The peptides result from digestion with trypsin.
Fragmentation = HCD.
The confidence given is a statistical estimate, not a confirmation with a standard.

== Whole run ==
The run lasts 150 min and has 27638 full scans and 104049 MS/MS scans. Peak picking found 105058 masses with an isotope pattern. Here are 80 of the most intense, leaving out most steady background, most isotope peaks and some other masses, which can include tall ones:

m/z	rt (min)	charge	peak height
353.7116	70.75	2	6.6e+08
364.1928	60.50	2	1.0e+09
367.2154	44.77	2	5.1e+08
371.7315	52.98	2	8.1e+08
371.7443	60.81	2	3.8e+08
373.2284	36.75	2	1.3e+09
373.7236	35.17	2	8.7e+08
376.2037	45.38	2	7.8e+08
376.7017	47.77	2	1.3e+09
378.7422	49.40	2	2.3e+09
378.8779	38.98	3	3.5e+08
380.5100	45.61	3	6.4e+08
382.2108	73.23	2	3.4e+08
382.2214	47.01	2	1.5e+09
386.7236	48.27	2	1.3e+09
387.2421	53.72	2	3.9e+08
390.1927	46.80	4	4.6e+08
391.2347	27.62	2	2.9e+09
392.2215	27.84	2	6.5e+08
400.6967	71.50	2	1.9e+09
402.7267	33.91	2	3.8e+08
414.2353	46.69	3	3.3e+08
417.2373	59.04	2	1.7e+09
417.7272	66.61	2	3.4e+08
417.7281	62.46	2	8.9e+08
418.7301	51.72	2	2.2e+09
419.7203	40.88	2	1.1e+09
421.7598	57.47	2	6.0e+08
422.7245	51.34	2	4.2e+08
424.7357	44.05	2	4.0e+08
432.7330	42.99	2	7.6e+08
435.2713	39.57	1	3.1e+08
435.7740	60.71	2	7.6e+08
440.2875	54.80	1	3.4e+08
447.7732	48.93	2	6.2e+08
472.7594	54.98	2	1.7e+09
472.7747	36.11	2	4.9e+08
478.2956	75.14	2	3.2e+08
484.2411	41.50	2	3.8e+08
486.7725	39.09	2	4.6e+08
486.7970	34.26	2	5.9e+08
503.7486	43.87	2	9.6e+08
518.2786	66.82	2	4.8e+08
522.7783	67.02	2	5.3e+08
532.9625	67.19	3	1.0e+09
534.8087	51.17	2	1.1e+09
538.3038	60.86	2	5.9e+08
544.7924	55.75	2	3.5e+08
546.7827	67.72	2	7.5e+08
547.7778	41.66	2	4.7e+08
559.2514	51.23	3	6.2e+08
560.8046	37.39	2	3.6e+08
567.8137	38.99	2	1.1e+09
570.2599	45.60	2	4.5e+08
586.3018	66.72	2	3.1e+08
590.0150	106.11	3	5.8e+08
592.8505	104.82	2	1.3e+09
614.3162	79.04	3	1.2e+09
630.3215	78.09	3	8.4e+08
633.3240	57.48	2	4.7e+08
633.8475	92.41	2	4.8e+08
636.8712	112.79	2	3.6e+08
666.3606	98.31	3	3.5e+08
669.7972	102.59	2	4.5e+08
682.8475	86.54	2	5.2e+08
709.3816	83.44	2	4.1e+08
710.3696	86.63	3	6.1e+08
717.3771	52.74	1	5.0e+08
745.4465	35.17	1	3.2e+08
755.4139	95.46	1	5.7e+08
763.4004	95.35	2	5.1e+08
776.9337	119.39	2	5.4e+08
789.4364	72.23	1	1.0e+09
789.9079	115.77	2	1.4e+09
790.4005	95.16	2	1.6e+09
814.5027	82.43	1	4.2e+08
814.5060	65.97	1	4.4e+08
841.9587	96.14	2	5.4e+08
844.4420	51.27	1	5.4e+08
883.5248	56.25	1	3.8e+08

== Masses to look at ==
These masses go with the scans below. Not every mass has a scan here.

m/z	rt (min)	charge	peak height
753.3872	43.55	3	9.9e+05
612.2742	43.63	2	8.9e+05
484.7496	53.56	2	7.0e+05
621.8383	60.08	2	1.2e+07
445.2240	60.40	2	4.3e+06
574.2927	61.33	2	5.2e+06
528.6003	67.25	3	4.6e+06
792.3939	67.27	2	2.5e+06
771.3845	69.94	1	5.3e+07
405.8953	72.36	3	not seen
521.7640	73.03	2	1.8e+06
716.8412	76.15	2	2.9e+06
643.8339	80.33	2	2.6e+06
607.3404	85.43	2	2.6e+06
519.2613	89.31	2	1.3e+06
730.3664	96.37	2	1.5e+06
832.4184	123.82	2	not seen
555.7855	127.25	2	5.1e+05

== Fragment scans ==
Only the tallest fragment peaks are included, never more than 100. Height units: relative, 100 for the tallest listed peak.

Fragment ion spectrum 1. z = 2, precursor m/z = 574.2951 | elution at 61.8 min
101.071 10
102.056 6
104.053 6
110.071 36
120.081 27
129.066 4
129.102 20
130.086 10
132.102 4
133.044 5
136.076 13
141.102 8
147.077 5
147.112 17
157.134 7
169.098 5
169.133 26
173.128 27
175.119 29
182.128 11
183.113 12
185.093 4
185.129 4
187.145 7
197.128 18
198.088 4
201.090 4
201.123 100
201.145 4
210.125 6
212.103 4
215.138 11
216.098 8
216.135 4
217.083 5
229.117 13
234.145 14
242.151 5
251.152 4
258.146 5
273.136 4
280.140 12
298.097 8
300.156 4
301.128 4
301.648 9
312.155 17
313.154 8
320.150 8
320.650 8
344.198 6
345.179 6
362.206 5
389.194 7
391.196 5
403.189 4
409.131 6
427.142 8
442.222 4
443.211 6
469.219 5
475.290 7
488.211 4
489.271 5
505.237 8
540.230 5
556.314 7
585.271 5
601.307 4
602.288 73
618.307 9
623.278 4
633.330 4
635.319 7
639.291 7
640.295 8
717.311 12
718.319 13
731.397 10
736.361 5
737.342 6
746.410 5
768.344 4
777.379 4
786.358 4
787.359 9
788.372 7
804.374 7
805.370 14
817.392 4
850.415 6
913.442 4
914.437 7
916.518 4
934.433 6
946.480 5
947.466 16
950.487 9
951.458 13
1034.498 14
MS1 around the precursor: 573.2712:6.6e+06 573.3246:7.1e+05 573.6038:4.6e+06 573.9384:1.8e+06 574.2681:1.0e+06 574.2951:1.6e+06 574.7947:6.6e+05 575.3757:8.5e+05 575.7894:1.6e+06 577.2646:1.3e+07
Possible sequences: {"LSSEIENLDK": 0.99}
What each peak is: 102.056 imm E; 129.102 y1-H2O+; 130.086 y1-NH3+; 147.112 y1+; 173.128 a2+; 183.113 b2-H2O+; 201.123 b2+; 489.271 y4+; 618.307 y5+; 731.397 y6+; 947.466 y8+; 1034.498 y9+

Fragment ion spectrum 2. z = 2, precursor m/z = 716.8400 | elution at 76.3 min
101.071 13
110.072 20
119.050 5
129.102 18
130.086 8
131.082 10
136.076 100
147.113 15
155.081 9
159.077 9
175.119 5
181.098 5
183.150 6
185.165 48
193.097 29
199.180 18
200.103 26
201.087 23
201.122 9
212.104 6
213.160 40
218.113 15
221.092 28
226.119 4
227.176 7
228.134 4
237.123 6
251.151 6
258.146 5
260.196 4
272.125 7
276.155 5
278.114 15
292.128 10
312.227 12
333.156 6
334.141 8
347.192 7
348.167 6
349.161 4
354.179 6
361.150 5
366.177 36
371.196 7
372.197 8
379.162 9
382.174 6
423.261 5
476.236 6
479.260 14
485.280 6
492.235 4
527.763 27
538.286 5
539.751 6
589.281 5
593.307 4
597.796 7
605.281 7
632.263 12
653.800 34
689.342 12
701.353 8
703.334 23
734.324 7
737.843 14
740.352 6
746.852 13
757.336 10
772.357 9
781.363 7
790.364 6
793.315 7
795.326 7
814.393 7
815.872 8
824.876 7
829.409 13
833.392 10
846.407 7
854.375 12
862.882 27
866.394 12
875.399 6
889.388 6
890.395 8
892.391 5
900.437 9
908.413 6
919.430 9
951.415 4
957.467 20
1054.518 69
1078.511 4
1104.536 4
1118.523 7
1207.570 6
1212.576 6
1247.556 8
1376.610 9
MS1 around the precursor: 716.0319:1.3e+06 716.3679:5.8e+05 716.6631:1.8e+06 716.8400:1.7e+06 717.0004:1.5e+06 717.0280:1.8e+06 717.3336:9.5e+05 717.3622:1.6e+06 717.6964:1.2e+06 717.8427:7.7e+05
Possible sequences: {"GYGTPGAGAYDYIK": 0.99}
What each peak is: 129.102 y1-H2O+; 130.086 y1-NH3+; 136.076 imm Y; 147.113 y1+; 193.097 a2+; 200.103 internal-AGA; 221.092 b2+; 226.119 internal-PGA; 260.196 y2+; 278.114 b3+; 292.128 internal-GAY; 354.179 internal-PGAGA; 361.150 b4-H2O+; 379.162 b4+; 423.261 y3+; 527.763 y10++; 538.286 y4+; 597.796 y12-H2O++; 701.353 y5+; 829.409 y7+; 900.437 y8+; 957.467 y9+; 1054.518 y10+

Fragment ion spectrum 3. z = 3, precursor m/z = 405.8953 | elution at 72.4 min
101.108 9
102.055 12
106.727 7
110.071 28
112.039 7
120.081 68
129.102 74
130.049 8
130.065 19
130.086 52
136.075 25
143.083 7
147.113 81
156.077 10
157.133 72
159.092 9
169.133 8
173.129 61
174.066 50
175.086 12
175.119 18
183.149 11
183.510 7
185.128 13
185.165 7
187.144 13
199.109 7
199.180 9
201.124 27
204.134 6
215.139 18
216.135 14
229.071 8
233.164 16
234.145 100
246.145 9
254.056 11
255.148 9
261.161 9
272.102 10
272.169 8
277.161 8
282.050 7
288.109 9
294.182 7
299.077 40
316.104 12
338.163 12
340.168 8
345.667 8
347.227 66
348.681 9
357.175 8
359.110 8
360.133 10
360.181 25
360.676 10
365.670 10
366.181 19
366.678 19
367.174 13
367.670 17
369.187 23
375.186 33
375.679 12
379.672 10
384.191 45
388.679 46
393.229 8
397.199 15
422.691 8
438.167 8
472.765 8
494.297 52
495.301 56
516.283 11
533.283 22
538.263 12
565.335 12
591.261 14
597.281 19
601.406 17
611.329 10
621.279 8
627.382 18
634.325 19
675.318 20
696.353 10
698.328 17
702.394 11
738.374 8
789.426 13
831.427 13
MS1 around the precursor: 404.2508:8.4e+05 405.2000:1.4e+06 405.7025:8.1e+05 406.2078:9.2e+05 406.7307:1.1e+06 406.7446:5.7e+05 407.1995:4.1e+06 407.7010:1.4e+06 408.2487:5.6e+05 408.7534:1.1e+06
Possible sequences: {"AISLEHTGIFK": 0.95}
What each peak is: 101.108 imm K; 102.055 imm E; 110.071 imm H; 120.081 imm F; 129.102 y1-H2O+; 130.086 y1-NH3+; 147.113 y1+; 157.133 a2+; 185.128 b2+; 204.134 y3++; 294.182 y2+; 472.765 y8++; 516.283 y9++; 565.335 y5+; 702.394 y6+; 831.427 y7+

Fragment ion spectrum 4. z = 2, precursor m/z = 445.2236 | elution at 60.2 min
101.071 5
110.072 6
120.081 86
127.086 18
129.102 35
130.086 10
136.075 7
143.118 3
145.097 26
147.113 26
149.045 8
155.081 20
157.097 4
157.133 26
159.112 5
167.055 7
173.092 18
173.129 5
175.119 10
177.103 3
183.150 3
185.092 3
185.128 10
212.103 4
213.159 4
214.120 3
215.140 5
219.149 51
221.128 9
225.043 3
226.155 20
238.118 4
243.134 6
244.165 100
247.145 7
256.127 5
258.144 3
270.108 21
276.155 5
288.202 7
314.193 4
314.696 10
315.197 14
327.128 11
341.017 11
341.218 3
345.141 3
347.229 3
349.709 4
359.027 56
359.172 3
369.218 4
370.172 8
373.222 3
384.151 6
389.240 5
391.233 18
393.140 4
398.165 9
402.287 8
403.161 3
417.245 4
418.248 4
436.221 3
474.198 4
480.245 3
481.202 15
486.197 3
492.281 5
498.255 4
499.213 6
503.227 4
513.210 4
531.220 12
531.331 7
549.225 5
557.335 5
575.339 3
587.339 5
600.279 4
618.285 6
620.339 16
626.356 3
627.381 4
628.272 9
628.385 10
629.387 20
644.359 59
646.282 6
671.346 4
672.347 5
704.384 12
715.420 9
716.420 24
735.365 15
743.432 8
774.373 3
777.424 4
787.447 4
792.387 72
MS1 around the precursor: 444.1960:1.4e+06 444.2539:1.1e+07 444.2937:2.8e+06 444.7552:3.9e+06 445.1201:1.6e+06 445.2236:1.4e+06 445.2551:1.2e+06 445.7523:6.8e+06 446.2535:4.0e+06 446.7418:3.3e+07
Possible sequences: {"PGDGATFPK": 0.99}
What each peak is: 120.081 imm F; 127.086 a2+; 129.102 y1-H2O+; 130.086 y1-NH3+; 147.113 y1+; 155.081 b2+; 226.155 y2-H2O+; 244.165 y2+; 270.108 b3+; 327.128 b4+; 345.141 internal-DGAT; 370.172 a5+; 373.222 y3-H2O+; 391.233 y3+; 398.165 b5+; 436.221 prec-H2O++; 481.202 b6-H2O+; 492.281 y4+; 499.213 b6+; 618.285 a7+; 620.339 y6+; 628.272 b7-H2O+; 646.282 b7+; 735.365 y7+; 774.373 y8-H2O+; 792.387 y8+

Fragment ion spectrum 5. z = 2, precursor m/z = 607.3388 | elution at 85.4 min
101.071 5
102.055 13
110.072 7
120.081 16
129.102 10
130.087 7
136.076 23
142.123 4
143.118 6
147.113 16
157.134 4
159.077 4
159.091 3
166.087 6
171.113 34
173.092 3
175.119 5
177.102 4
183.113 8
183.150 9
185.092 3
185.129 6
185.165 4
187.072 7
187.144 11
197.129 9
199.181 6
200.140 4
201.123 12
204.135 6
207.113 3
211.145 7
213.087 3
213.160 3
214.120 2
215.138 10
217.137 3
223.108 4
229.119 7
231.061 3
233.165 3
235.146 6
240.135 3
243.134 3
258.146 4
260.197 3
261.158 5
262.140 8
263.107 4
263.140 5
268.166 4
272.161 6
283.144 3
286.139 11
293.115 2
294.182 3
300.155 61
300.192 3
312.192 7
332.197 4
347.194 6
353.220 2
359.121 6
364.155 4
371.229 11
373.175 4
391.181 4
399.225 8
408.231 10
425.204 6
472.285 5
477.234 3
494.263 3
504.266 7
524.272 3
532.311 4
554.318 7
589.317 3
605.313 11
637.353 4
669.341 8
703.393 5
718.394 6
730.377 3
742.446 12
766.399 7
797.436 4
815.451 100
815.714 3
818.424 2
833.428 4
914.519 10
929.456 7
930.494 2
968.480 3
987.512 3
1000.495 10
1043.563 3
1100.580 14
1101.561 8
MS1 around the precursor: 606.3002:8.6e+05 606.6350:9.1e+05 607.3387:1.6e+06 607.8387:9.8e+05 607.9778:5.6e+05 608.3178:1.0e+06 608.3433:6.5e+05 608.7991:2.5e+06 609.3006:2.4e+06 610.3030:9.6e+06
Possible sequences: {"LGEVPLTLEDK": 0.99}
What each peak is: 102.055 imm E; 129.102 y1-H2O+; 130.087 y1-NH3+; 143.118 a2+; 147.113 y1+; 159.077 internal-GE-CO; 171.113 b2+; 183.150 internal-PL-CO; 187.072 internal-GE; 197.129 internal-VP; 201.123 internal-EV-CO; 211.145 internal-PL; 229.119 internal-EV; 243.134 internal-LE; 262.140 y2+; 272.161 a3+; 286.139 internal-GEV; 294.182 internal-PLT-H2O; 300.155 b3+; 312.192 internal-PLT; 371.229 a4+; 373.175 y3-H2O+; 391.181 y3+; 399.225 b4+; 408.231 y7++; 504.266 y4+; 554.318 internal-PLTLE; 605.313 y5+; 669.341 internal-PLTLED; 718.394 y6+; 797.436 y7-H2O+; 815.451 y7+; 914.519 y8+; 1043.563 y9+; 1100.580 y10+
Likely also present: LTAYELVYDK/2 at m/z 607.82, with 215.138 b2+; 425.204 y3+; 524.272 y4+; 637.353 y5+; 766.399 y6+; 929.456 y7+; 1000.495 y8+

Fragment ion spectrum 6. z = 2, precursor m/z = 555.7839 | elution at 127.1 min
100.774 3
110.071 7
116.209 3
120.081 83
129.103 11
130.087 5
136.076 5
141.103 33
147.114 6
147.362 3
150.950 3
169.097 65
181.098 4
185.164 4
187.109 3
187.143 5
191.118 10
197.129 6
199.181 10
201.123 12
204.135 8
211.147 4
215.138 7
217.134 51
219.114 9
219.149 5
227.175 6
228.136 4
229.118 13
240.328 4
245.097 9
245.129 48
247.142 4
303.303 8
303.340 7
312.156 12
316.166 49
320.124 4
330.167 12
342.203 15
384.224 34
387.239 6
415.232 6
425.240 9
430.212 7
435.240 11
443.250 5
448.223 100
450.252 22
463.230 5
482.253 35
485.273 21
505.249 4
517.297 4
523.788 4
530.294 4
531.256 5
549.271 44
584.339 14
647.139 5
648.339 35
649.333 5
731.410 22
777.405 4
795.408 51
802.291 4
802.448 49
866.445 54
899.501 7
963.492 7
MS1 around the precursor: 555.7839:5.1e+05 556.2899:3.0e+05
Possible sequences: {"FPAFVTPM[Oxidation]GK": 0.99}
What each peak is: 120.081 imm F; 129.103 y1-H2O+; 130.087 y1-NH3+; 141.103 internal-PA-CO; 147.114 y1+; 169.097 internal-PA; 187.109 y2-NH3+; 191.118 internal-AF-CO; 201.123 internal-VT; 204.135 y2+; 217.134 a2+; 219.114 internal-AF; 245.097 internal-PM[Oxidation]; 245.129 b2+; 316.166 b3+; 384.224 y4-CH4SO+; 415.232 internal-PAFV; 430.212 y4-H2O+; 435.240 a4+; 448.223 y4+; 450.252 y9-CH4SO++; 463.230 b4+; 482.253 y9++; 485.273 y5-CH4SO+; 523.788 prec-CH4SO++; 531.256 y5-H2O+; 549.271 y5+; 584.339 y6-CH4SO+; 648.339 y6+; 731.410 y7-CH4SO+; 795.408 y7+; 802.448 y8-CH4SO+; 866.445 y8+; 899.501 y9-CH4SO+; 963.492 y9+

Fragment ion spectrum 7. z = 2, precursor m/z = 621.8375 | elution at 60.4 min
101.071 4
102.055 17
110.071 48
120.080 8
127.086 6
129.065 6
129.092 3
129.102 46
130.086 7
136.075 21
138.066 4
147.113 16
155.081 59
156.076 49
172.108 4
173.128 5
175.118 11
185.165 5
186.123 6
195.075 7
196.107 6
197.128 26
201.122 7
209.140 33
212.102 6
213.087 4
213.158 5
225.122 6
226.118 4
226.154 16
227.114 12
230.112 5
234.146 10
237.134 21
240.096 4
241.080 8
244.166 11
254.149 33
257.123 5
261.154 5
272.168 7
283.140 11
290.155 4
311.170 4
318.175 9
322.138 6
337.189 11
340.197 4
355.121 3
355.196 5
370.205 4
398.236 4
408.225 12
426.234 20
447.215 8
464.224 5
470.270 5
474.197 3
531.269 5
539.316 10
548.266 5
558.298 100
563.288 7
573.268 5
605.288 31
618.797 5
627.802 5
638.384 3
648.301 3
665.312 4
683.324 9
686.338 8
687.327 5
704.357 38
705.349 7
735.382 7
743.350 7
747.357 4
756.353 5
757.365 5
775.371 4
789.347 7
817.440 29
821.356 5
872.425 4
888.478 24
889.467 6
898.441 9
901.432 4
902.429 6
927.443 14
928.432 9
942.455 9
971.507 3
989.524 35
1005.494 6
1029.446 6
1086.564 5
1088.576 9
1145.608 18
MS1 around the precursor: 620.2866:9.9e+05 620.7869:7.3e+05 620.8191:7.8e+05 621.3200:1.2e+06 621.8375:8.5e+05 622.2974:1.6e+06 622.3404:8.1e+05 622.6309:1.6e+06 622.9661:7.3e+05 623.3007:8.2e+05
Possible sequences: {"PGVTAIVGTEGNK": 0.99}
What each peak is: 102.055 imm E; 127.086 a2+; 129.102 y1-H2O+; 130.086 y1-NH3+; 147.113 y1+; 155.081 b2+; 226.154 a3+; 254.149 b3+; 261.154 y2+; 318.175 y3+; 337.189 b4-H2O+; 355.196 b4+; 398.236 a5+; 408.225 b5-H2O+; 426.234 b5+; 447.215 y4+; 539.316 b6+; 548.266 y5+; 605.288 y6+; 638.384 b7+; 686.338 y7-H2O+; 687.327 y7-NH3+; 704.357 y7+; 817.440 y8+; 888.478 y9+; 971.507 y10-H2O+; 989.524 y10+; 1145.608 y12+

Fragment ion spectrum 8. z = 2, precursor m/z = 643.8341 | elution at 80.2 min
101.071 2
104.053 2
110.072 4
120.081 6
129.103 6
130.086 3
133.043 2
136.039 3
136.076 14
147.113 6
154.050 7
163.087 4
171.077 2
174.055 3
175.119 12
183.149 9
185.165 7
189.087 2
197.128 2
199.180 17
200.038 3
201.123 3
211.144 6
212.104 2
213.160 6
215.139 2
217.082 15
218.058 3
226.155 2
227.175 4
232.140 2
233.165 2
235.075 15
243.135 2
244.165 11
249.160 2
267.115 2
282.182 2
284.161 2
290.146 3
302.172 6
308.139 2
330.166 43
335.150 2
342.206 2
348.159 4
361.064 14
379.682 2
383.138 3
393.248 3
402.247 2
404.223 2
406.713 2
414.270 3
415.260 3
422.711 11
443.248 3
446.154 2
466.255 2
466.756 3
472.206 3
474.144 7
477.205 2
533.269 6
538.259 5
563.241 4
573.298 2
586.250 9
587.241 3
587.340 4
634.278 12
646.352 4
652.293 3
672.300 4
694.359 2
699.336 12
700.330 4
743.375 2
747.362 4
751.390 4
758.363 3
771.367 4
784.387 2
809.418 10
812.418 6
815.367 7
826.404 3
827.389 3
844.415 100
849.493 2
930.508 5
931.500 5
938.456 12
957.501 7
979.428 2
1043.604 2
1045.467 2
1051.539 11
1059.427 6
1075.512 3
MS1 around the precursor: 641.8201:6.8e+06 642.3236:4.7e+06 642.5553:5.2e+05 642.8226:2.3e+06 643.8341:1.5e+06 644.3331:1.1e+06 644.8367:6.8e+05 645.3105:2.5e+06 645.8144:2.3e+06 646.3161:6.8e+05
Possible sequences: {"TDIIPIASGEDR": 0.99}
What each peak is: 175.119 y1+; 189.087 a2+; 217.082 b2+; 282.182 internal-PIA; 290.146 y2+; 302.172 a3+; 330.166 b3+; 422.711 y8++; 443.248 b4+; 563.241 y5+; 634.278 y6+; 747.362 y7+; 826.404 y8-H2O+; 827.389 y8-NH3+; 844.415 y8+; 957.501 y9+

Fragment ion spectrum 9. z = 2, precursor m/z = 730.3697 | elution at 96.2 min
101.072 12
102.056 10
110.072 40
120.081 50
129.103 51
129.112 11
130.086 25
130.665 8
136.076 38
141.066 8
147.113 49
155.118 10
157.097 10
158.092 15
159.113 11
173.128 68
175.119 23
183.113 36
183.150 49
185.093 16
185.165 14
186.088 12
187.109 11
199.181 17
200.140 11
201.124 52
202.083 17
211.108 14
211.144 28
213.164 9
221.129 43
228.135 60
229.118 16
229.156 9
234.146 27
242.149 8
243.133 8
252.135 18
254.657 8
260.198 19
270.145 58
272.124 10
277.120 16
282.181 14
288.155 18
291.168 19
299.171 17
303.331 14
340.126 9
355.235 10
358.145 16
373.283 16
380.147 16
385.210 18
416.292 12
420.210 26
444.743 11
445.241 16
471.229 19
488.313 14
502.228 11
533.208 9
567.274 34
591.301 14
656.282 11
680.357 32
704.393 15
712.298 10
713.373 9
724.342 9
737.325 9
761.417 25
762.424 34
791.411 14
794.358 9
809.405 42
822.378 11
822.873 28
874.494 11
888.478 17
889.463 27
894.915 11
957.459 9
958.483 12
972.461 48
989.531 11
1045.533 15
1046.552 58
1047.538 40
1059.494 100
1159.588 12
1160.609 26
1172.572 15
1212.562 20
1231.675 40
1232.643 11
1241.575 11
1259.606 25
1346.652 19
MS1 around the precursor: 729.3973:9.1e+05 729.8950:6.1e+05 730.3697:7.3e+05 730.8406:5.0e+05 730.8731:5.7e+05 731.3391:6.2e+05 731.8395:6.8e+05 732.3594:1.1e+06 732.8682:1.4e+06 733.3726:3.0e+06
Possible sequences: {"LSSLSYEIFEGSK": 0.99}
What each peak is: 102.056 imm E; 120.081 imm F; 129.103 y1-H2O+; 130.086 y1-NH3+; 136.076 imm Y; 147.113 y1+; 173.128 a2+; 183.113 b2-H2O+; 201.124 b2+; 234.146 y2+; 270.145 b3-H2O+; 288.155 b3+; 291.168 y3+; 380.147 internal-SYE; 420.210 y4+; 567.274 y5+; 680.357 y6+; 809.405 y7+; 972.461 y8+; 1059.494 y9+; 1172.572 y10+; 1259.606 y11+; 1346.652 y12+

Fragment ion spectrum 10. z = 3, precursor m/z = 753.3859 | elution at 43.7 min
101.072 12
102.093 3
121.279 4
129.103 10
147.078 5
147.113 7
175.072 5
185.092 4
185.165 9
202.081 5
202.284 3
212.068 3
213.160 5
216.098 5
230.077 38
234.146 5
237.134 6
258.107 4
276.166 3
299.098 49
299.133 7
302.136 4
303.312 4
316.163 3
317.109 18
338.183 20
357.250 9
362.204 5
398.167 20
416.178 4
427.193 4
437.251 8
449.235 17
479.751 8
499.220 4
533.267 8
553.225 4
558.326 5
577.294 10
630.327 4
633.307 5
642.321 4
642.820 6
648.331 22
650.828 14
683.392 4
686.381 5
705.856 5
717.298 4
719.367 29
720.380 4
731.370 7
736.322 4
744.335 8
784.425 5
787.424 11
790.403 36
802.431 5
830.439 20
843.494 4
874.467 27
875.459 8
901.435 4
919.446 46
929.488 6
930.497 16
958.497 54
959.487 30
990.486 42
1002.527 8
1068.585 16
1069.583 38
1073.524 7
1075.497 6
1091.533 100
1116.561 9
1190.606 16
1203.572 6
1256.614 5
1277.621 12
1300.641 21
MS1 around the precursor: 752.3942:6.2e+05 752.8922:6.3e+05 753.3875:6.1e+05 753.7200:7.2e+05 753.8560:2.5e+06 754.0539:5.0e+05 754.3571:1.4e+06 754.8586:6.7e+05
Possible sequences: {"SSTTRPTVQPSNQSTQSNPIK": 0.99}
What each peak is: 101.072 imm Q; 129.103 y1-H2O+; 147.078 a2+; 147.113 y1+; 175.072 b2+; 258.107 b3-H2O+; 299.133 internal-PSN; 357.250 y3+; 427.193 internal-QPSN; 479.751 b9++; 533.267 b5+; 558.326 y5+; 630.327 b6+; 642.321 y12-NH3++; 650.828 y12++; 686.381 y6+; 705.856 y13-H2O++; 731.370 b7+; 787.424 y7+; 830.439 b8+; 874.467 y8+; 930.497 a9+; 958.497 b9+; 1002.527 y9+; 1116.561 y10+; 1256.614 b12+; 1300.641 y12+
Likely also present: NDSVTAEAAAQSGASK/2 at m/z 753.86, with 230.077 b2+; 234.146 y2+; 317.109 b3+; 362.204 y4+; 416.178 b4+; 449.235 y5+; 577.294 y6+; 648.331 y7+; 719.367 y8+; 790.403 y9+; 919.446 y10+; 990.486 y11+; 1091.533 y12+; 1190.606 y13+

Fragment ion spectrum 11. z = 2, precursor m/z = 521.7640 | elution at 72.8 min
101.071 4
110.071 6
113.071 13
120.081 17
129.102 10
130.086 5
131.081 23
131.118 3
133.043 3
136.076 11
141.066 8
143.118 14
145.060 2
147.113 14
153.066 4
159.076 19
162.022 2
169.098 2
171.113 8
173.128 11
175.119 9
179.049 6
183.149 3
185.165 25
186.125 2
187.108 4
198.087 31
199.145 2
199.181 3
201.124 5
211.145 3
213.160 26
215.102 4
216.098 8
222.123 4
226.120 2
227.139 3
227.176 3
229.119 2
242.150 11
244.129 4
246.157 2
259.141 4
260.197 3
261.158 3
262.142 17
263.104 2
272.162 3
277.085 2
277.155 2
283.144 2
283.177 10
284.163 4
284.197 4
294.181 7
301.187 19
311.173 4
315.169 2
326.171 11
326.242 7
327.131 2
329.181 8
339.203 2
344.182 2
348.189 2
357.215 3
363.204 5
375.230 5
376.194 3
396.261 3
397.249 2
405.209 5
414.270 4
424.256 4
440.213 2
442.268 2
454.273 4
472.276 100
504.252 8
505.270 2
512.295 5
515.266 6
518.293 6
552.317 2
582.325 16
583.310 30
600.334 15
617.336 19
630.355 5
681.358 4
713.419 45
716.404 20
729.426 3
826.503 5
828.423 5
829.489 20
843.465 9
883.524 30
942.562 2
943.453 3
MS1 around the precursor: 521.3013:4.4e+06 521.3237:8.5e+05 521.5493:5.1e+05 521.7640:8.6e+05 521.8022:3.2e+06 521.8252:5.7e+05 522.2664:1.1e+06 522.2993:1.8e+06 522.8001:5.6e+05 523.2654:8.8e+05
Possible sequences: {"VDFYLGSNK": 0.90}
What each peak is: 120.081 imm F; 129.102 y1-H2O+; 130.086 y1-NH3+; 136.076 imm Y; 147.113 y1+; 187.108 a2+; 215.102 b2+; 244.129 y2-NH3+; 261.158 y2+; 348.189 y3+; 405.209 y4+; 518.293 y5+; 681.358 y6+; 828.423 y7+; 943.453 y8+
Likely also present: GTGLLQPLDK/2 at m/z 521.30, with 159.076 b2+; 216.098 b3+; 262.142 y2+; 329.181 b4+; 442.268 b5+; 472.276 y4+; 600.334 y5+; 713.419 y6+; 826.503 y7+; 883.524 y8+

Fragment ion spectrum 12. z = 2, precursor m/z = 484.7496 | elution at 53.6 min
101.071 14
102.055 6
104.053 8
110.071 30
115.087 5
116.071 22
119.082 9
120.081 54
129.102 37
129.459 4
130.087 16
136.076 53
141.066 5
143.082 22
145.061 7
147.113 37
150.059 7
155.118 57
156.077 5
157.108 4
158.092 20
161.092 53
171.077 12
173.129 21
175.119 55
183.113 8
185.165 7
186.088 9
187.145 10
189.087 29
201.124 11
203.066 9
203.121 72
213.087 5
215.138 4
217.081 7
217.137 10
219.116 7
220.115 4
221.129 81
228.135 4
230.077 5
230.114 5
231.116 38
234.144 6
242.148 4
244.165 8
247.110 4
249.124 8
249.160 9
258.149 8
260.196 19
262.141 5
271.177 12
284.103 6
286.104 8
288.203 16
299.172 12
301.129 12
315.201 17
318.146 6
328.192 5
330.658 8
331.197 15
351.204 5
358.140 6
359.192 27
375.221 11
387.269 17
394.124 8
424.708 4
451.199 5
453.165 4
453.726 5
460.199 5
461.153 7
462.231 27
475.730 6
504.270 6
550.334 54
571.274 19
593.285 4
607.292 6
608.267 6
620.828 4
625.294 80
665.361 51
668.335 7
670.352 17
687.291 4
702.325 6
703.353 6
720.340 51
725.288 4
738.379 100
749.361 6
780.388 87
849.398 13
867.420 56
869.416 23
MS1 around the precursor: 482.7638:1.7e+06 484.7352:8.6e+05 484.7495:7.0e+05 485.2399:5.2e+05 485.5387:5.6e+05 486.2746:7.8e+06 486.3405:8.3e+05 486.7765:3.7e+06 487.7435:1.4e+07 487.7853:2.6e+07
Possible sequences: {"VMIYSAER": 0.85}
What each peak is: 102.055 imm E; 104.053 imm M; 136.076 imm Y; 157.108 y1-H2O+; 158.092 y1-NH3+; 175.119 y1+; 203.121 a2+; 231.116 b2+; 462.231 y4+; 608.267 y5-NH3+; 625.294 y5+; 738.379 y6+; 869.416 y7+

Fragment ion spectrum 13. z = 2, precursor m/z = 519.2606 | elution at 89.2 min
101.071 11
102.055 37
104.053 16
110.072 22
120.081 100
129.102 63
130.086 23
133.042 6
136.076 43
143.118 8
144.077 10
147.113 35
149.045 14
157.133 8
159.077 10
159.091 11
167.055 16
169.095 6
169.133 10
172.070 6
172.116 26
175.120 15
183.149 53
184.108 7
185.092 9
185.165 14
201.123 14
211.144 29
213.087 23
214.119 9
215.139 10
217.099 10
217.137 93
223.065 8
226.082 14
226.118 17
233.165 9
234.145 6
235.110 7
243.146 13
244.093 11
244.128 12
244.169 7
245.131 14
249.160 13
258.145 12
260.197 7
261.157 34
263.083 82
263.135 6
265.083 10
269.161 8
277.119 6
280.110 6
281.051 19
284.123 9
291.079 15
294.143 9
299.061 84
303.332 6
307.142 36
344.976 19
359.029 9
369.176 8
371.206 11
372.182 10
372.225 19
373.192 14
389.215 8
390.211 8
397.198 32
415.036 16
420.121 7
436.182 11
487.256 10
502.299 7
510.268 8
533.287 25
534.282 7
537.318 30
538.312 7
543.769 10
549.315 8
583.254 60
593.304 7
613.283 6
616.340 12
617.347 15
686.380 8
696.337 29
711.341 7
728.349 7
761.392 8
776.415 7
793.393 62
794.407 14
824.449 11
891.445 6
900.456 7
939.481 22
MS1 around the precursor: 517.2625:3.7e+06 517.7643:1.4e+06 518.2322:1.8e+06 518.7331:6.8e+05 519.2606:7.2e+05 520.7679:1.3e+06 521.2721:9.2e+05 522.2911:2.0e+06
Possible sequences: {"MLPIFEC[Carbamidomethyl]K": 0.99}
What each peak is: 102.055 imm E; 104.053 imm M; 120.081 imm F; 129.102 y1-H2O+; 130.086 y1-NH3+; 133.042 imm C(cam); 147.113 y1+; 217.137 a2+; 245.131 b2+; 307.142 y2+; 397.198 y6++; 436.182 y3+; 487.256 internal-PIFE; 583.254 y4+; 696.337 y5+; 793.393 y6+

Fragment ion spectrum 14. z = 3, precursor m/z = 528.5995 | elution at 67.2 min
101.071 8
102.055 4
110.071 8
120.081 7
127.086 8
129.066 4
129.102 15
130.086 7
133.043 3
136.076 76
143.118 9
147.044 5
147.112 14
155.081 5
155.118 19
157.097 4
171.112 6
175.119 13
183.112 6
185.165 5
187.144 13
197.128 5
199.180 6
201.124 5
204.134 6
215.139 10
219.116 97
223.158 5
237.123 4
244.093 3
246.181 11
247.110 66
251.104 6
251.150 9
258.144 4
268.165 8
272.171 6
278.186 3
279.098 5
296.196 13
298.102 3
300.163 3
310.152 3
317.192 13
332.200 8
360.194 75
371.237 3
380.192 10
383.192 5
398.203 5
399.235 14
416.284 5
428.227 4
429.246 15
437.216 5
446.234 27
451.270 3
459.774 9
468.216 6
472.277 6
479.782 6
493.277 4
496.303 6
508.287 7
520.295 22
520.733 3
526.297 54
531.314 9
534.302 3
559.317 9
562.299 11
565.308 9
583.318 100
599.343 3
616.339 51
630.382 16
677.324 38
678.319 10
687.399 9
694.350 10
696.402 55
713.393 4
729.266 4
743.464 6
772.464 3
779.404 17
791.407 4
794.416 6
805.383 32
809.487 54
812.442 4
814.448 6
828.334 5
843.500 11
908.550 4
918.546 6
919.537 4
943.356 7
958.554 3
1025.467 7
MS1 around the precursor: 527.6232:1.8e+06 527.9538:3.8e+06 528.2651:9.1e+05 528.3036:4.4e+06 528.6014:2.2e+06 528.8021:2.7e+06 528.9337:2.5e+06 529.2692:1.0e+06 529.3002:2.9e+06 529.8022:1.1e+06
Possible sequences: {"REIYDQYGLEAAR": 0.99}
What each peak is: 101.071 imm Q; 102.055 imm E; 136.076 imm Y; 175.119 y1+; 300.163 y3-NH3+; 317.192 y3+; 371.237 a3+; 399.235 b3+; 428.227 y4-H2O+; 446.234 y4+; 534.302 a4+; 559.317 y5+; 562.299 b4+; 616.339 y6+; 677.324 b5+; 779.404 y7+; 805.383 b6+; 1025.467 b8+

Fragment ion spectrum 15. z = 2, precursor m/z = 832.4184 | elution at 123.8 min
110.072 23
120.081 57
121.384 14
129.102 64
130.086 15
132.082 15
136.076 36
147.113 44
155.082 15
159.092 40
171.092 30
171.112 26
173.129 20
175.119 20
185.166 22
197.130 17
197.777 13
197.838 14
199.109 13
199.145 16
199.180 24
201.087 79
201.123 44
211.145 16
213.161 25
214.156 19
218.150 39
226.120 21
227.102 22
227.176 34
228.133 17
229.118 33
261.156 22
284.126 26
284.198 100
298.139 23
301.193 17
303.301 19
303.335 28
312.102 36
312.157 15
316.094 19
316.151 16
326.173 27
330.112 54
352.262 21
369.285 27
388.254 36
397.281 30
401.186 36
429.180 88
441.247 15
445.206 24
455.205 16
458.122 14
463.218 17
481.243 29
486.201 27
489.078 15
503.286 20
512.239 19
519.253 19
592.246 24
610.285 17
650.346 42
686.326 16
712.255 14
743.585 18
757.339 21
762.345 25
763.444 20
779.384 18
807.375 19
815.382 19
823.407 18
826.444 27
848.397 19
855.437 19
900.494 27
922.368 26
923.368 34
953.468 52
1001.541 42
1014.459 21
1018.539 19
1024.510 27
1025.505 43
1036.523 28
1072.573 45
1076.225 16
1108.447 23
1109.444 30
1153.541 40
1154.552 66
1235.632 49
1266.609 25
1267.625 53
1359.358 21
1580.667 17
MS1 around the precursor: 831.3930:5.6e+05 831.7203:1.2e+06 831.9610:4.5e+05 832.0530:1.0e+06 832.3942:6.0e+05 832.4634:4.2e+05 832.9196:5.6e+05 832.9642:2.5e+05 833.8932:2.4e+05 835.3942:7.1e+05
Possible sequences: {"C[Pyro-carbamidomethyl]SVVYATHIFDGLAK": 0.40}
What each peak is: 110.072 imm H; 120.081 imm F; 129.102 y1-H2O+; 130.086 y1-NH3+; 136.076 imm Y; 147.113 y1+; 201.123 y2-NH3+; 218.150 y2+; 312.102 b3-H2O+; 330.112 b3+; 388.254 y4+; 401.186 a4+; 429.180 b4+; 503.286 y5+; 592.246 b5+; 650.346 y6+; 763.444 y7+; 823.407 prec-H2O++; 900.494 y8+; 1001.541 y9+; 1014.459 b9+; 1072.573 y10+; 1235.632 y11+

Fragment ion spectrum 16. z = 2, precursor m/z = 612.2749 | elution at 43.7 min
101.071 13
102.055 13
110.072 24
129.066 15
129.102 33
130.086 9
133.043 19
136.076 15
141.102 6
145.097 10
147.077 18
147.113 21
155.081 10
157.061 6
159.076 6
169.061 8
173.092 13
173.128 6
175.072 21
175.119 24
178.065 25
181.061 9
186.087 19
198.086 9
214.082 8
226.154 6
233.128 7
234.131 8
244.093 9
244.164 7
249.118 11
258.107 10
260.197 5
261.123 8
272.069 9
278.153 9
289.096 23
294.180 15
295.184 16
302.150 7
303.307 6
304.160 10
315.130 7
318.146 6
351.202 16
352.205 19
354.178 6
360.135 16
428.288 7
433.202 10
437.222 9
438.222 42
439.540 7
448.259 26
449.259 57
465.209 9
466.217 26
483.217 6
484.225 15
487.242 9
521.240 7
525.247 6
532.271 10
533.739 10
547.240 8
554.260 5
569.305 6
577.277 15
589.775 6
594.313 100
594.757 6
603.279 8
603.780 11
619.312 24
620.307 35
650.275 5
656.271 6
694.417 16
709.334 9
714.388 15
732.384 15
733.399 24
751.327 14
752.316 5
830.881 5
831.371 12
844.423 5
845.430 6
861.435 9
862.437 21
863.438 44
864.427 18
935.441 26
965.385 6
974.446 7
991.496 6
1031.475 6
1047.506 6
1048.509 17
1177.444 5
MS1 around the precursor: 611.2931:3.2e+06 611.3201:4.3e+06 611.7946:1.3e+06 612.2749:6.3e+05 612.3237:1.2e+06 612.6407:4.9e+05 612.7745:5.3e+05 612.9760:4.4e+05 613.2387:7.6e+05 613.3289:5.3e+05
Possible sequences: {"C[Carbamidomethyl]QALTENEMK": 0.90}
What each peak is: 101.071 imm Q; 102.055 imm E; 129.102 y1-H2O+; 130.086 y1-NH3+; 133.043 a1+; 147.113 y1+; 261.123 y2-NH3+; 272.069 b2-NH3+; 278.153 y2+; 289.096 b2+; 360.135 b3+; 521.240 y4+; 603.279 prec-H2O++; 603.780 prec-H2O++ isotope; 650.275 y5+; 751.327 y6+; 864.427 y7+; 935.441 y8+

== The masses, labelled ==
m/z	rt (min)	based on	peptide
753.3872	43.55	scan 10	SSTTRPTVQPSNQSTQSNPIK
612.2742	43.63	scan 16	C[Carbamidomethyl]QALTENEMK
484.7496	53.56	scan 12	VMIYSAER
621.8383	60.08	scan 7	PGVTAIVGTEGNK
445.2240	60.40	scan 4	PGDGATFPK
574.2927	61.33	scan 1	LSSEIENLDK
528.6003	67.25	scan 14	REIYDQYGLEAAR
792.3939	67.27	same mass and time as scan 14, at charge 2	REIYDQYGLEAAR
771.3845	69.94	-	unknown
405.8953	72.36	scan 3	AISLEHTGIFK
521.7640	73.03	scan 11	VDFYLGSNK
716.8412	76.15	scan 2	GYGTPGAGAYDYIK
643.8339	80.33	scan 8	TDIIPIASGEDR
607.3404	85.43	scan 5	LGEVPLTLEDK
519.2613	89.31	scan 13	MLPIFEC[Carbamidomethyl]K
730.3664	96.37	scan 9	LSSLSYEIFEGSK
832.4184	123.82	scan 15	C[Pyro-carbamidomethyl]SVVYATHIFDGLAK (only a guess)
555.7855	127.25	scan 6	FPAFVTPM[Oxidation]GK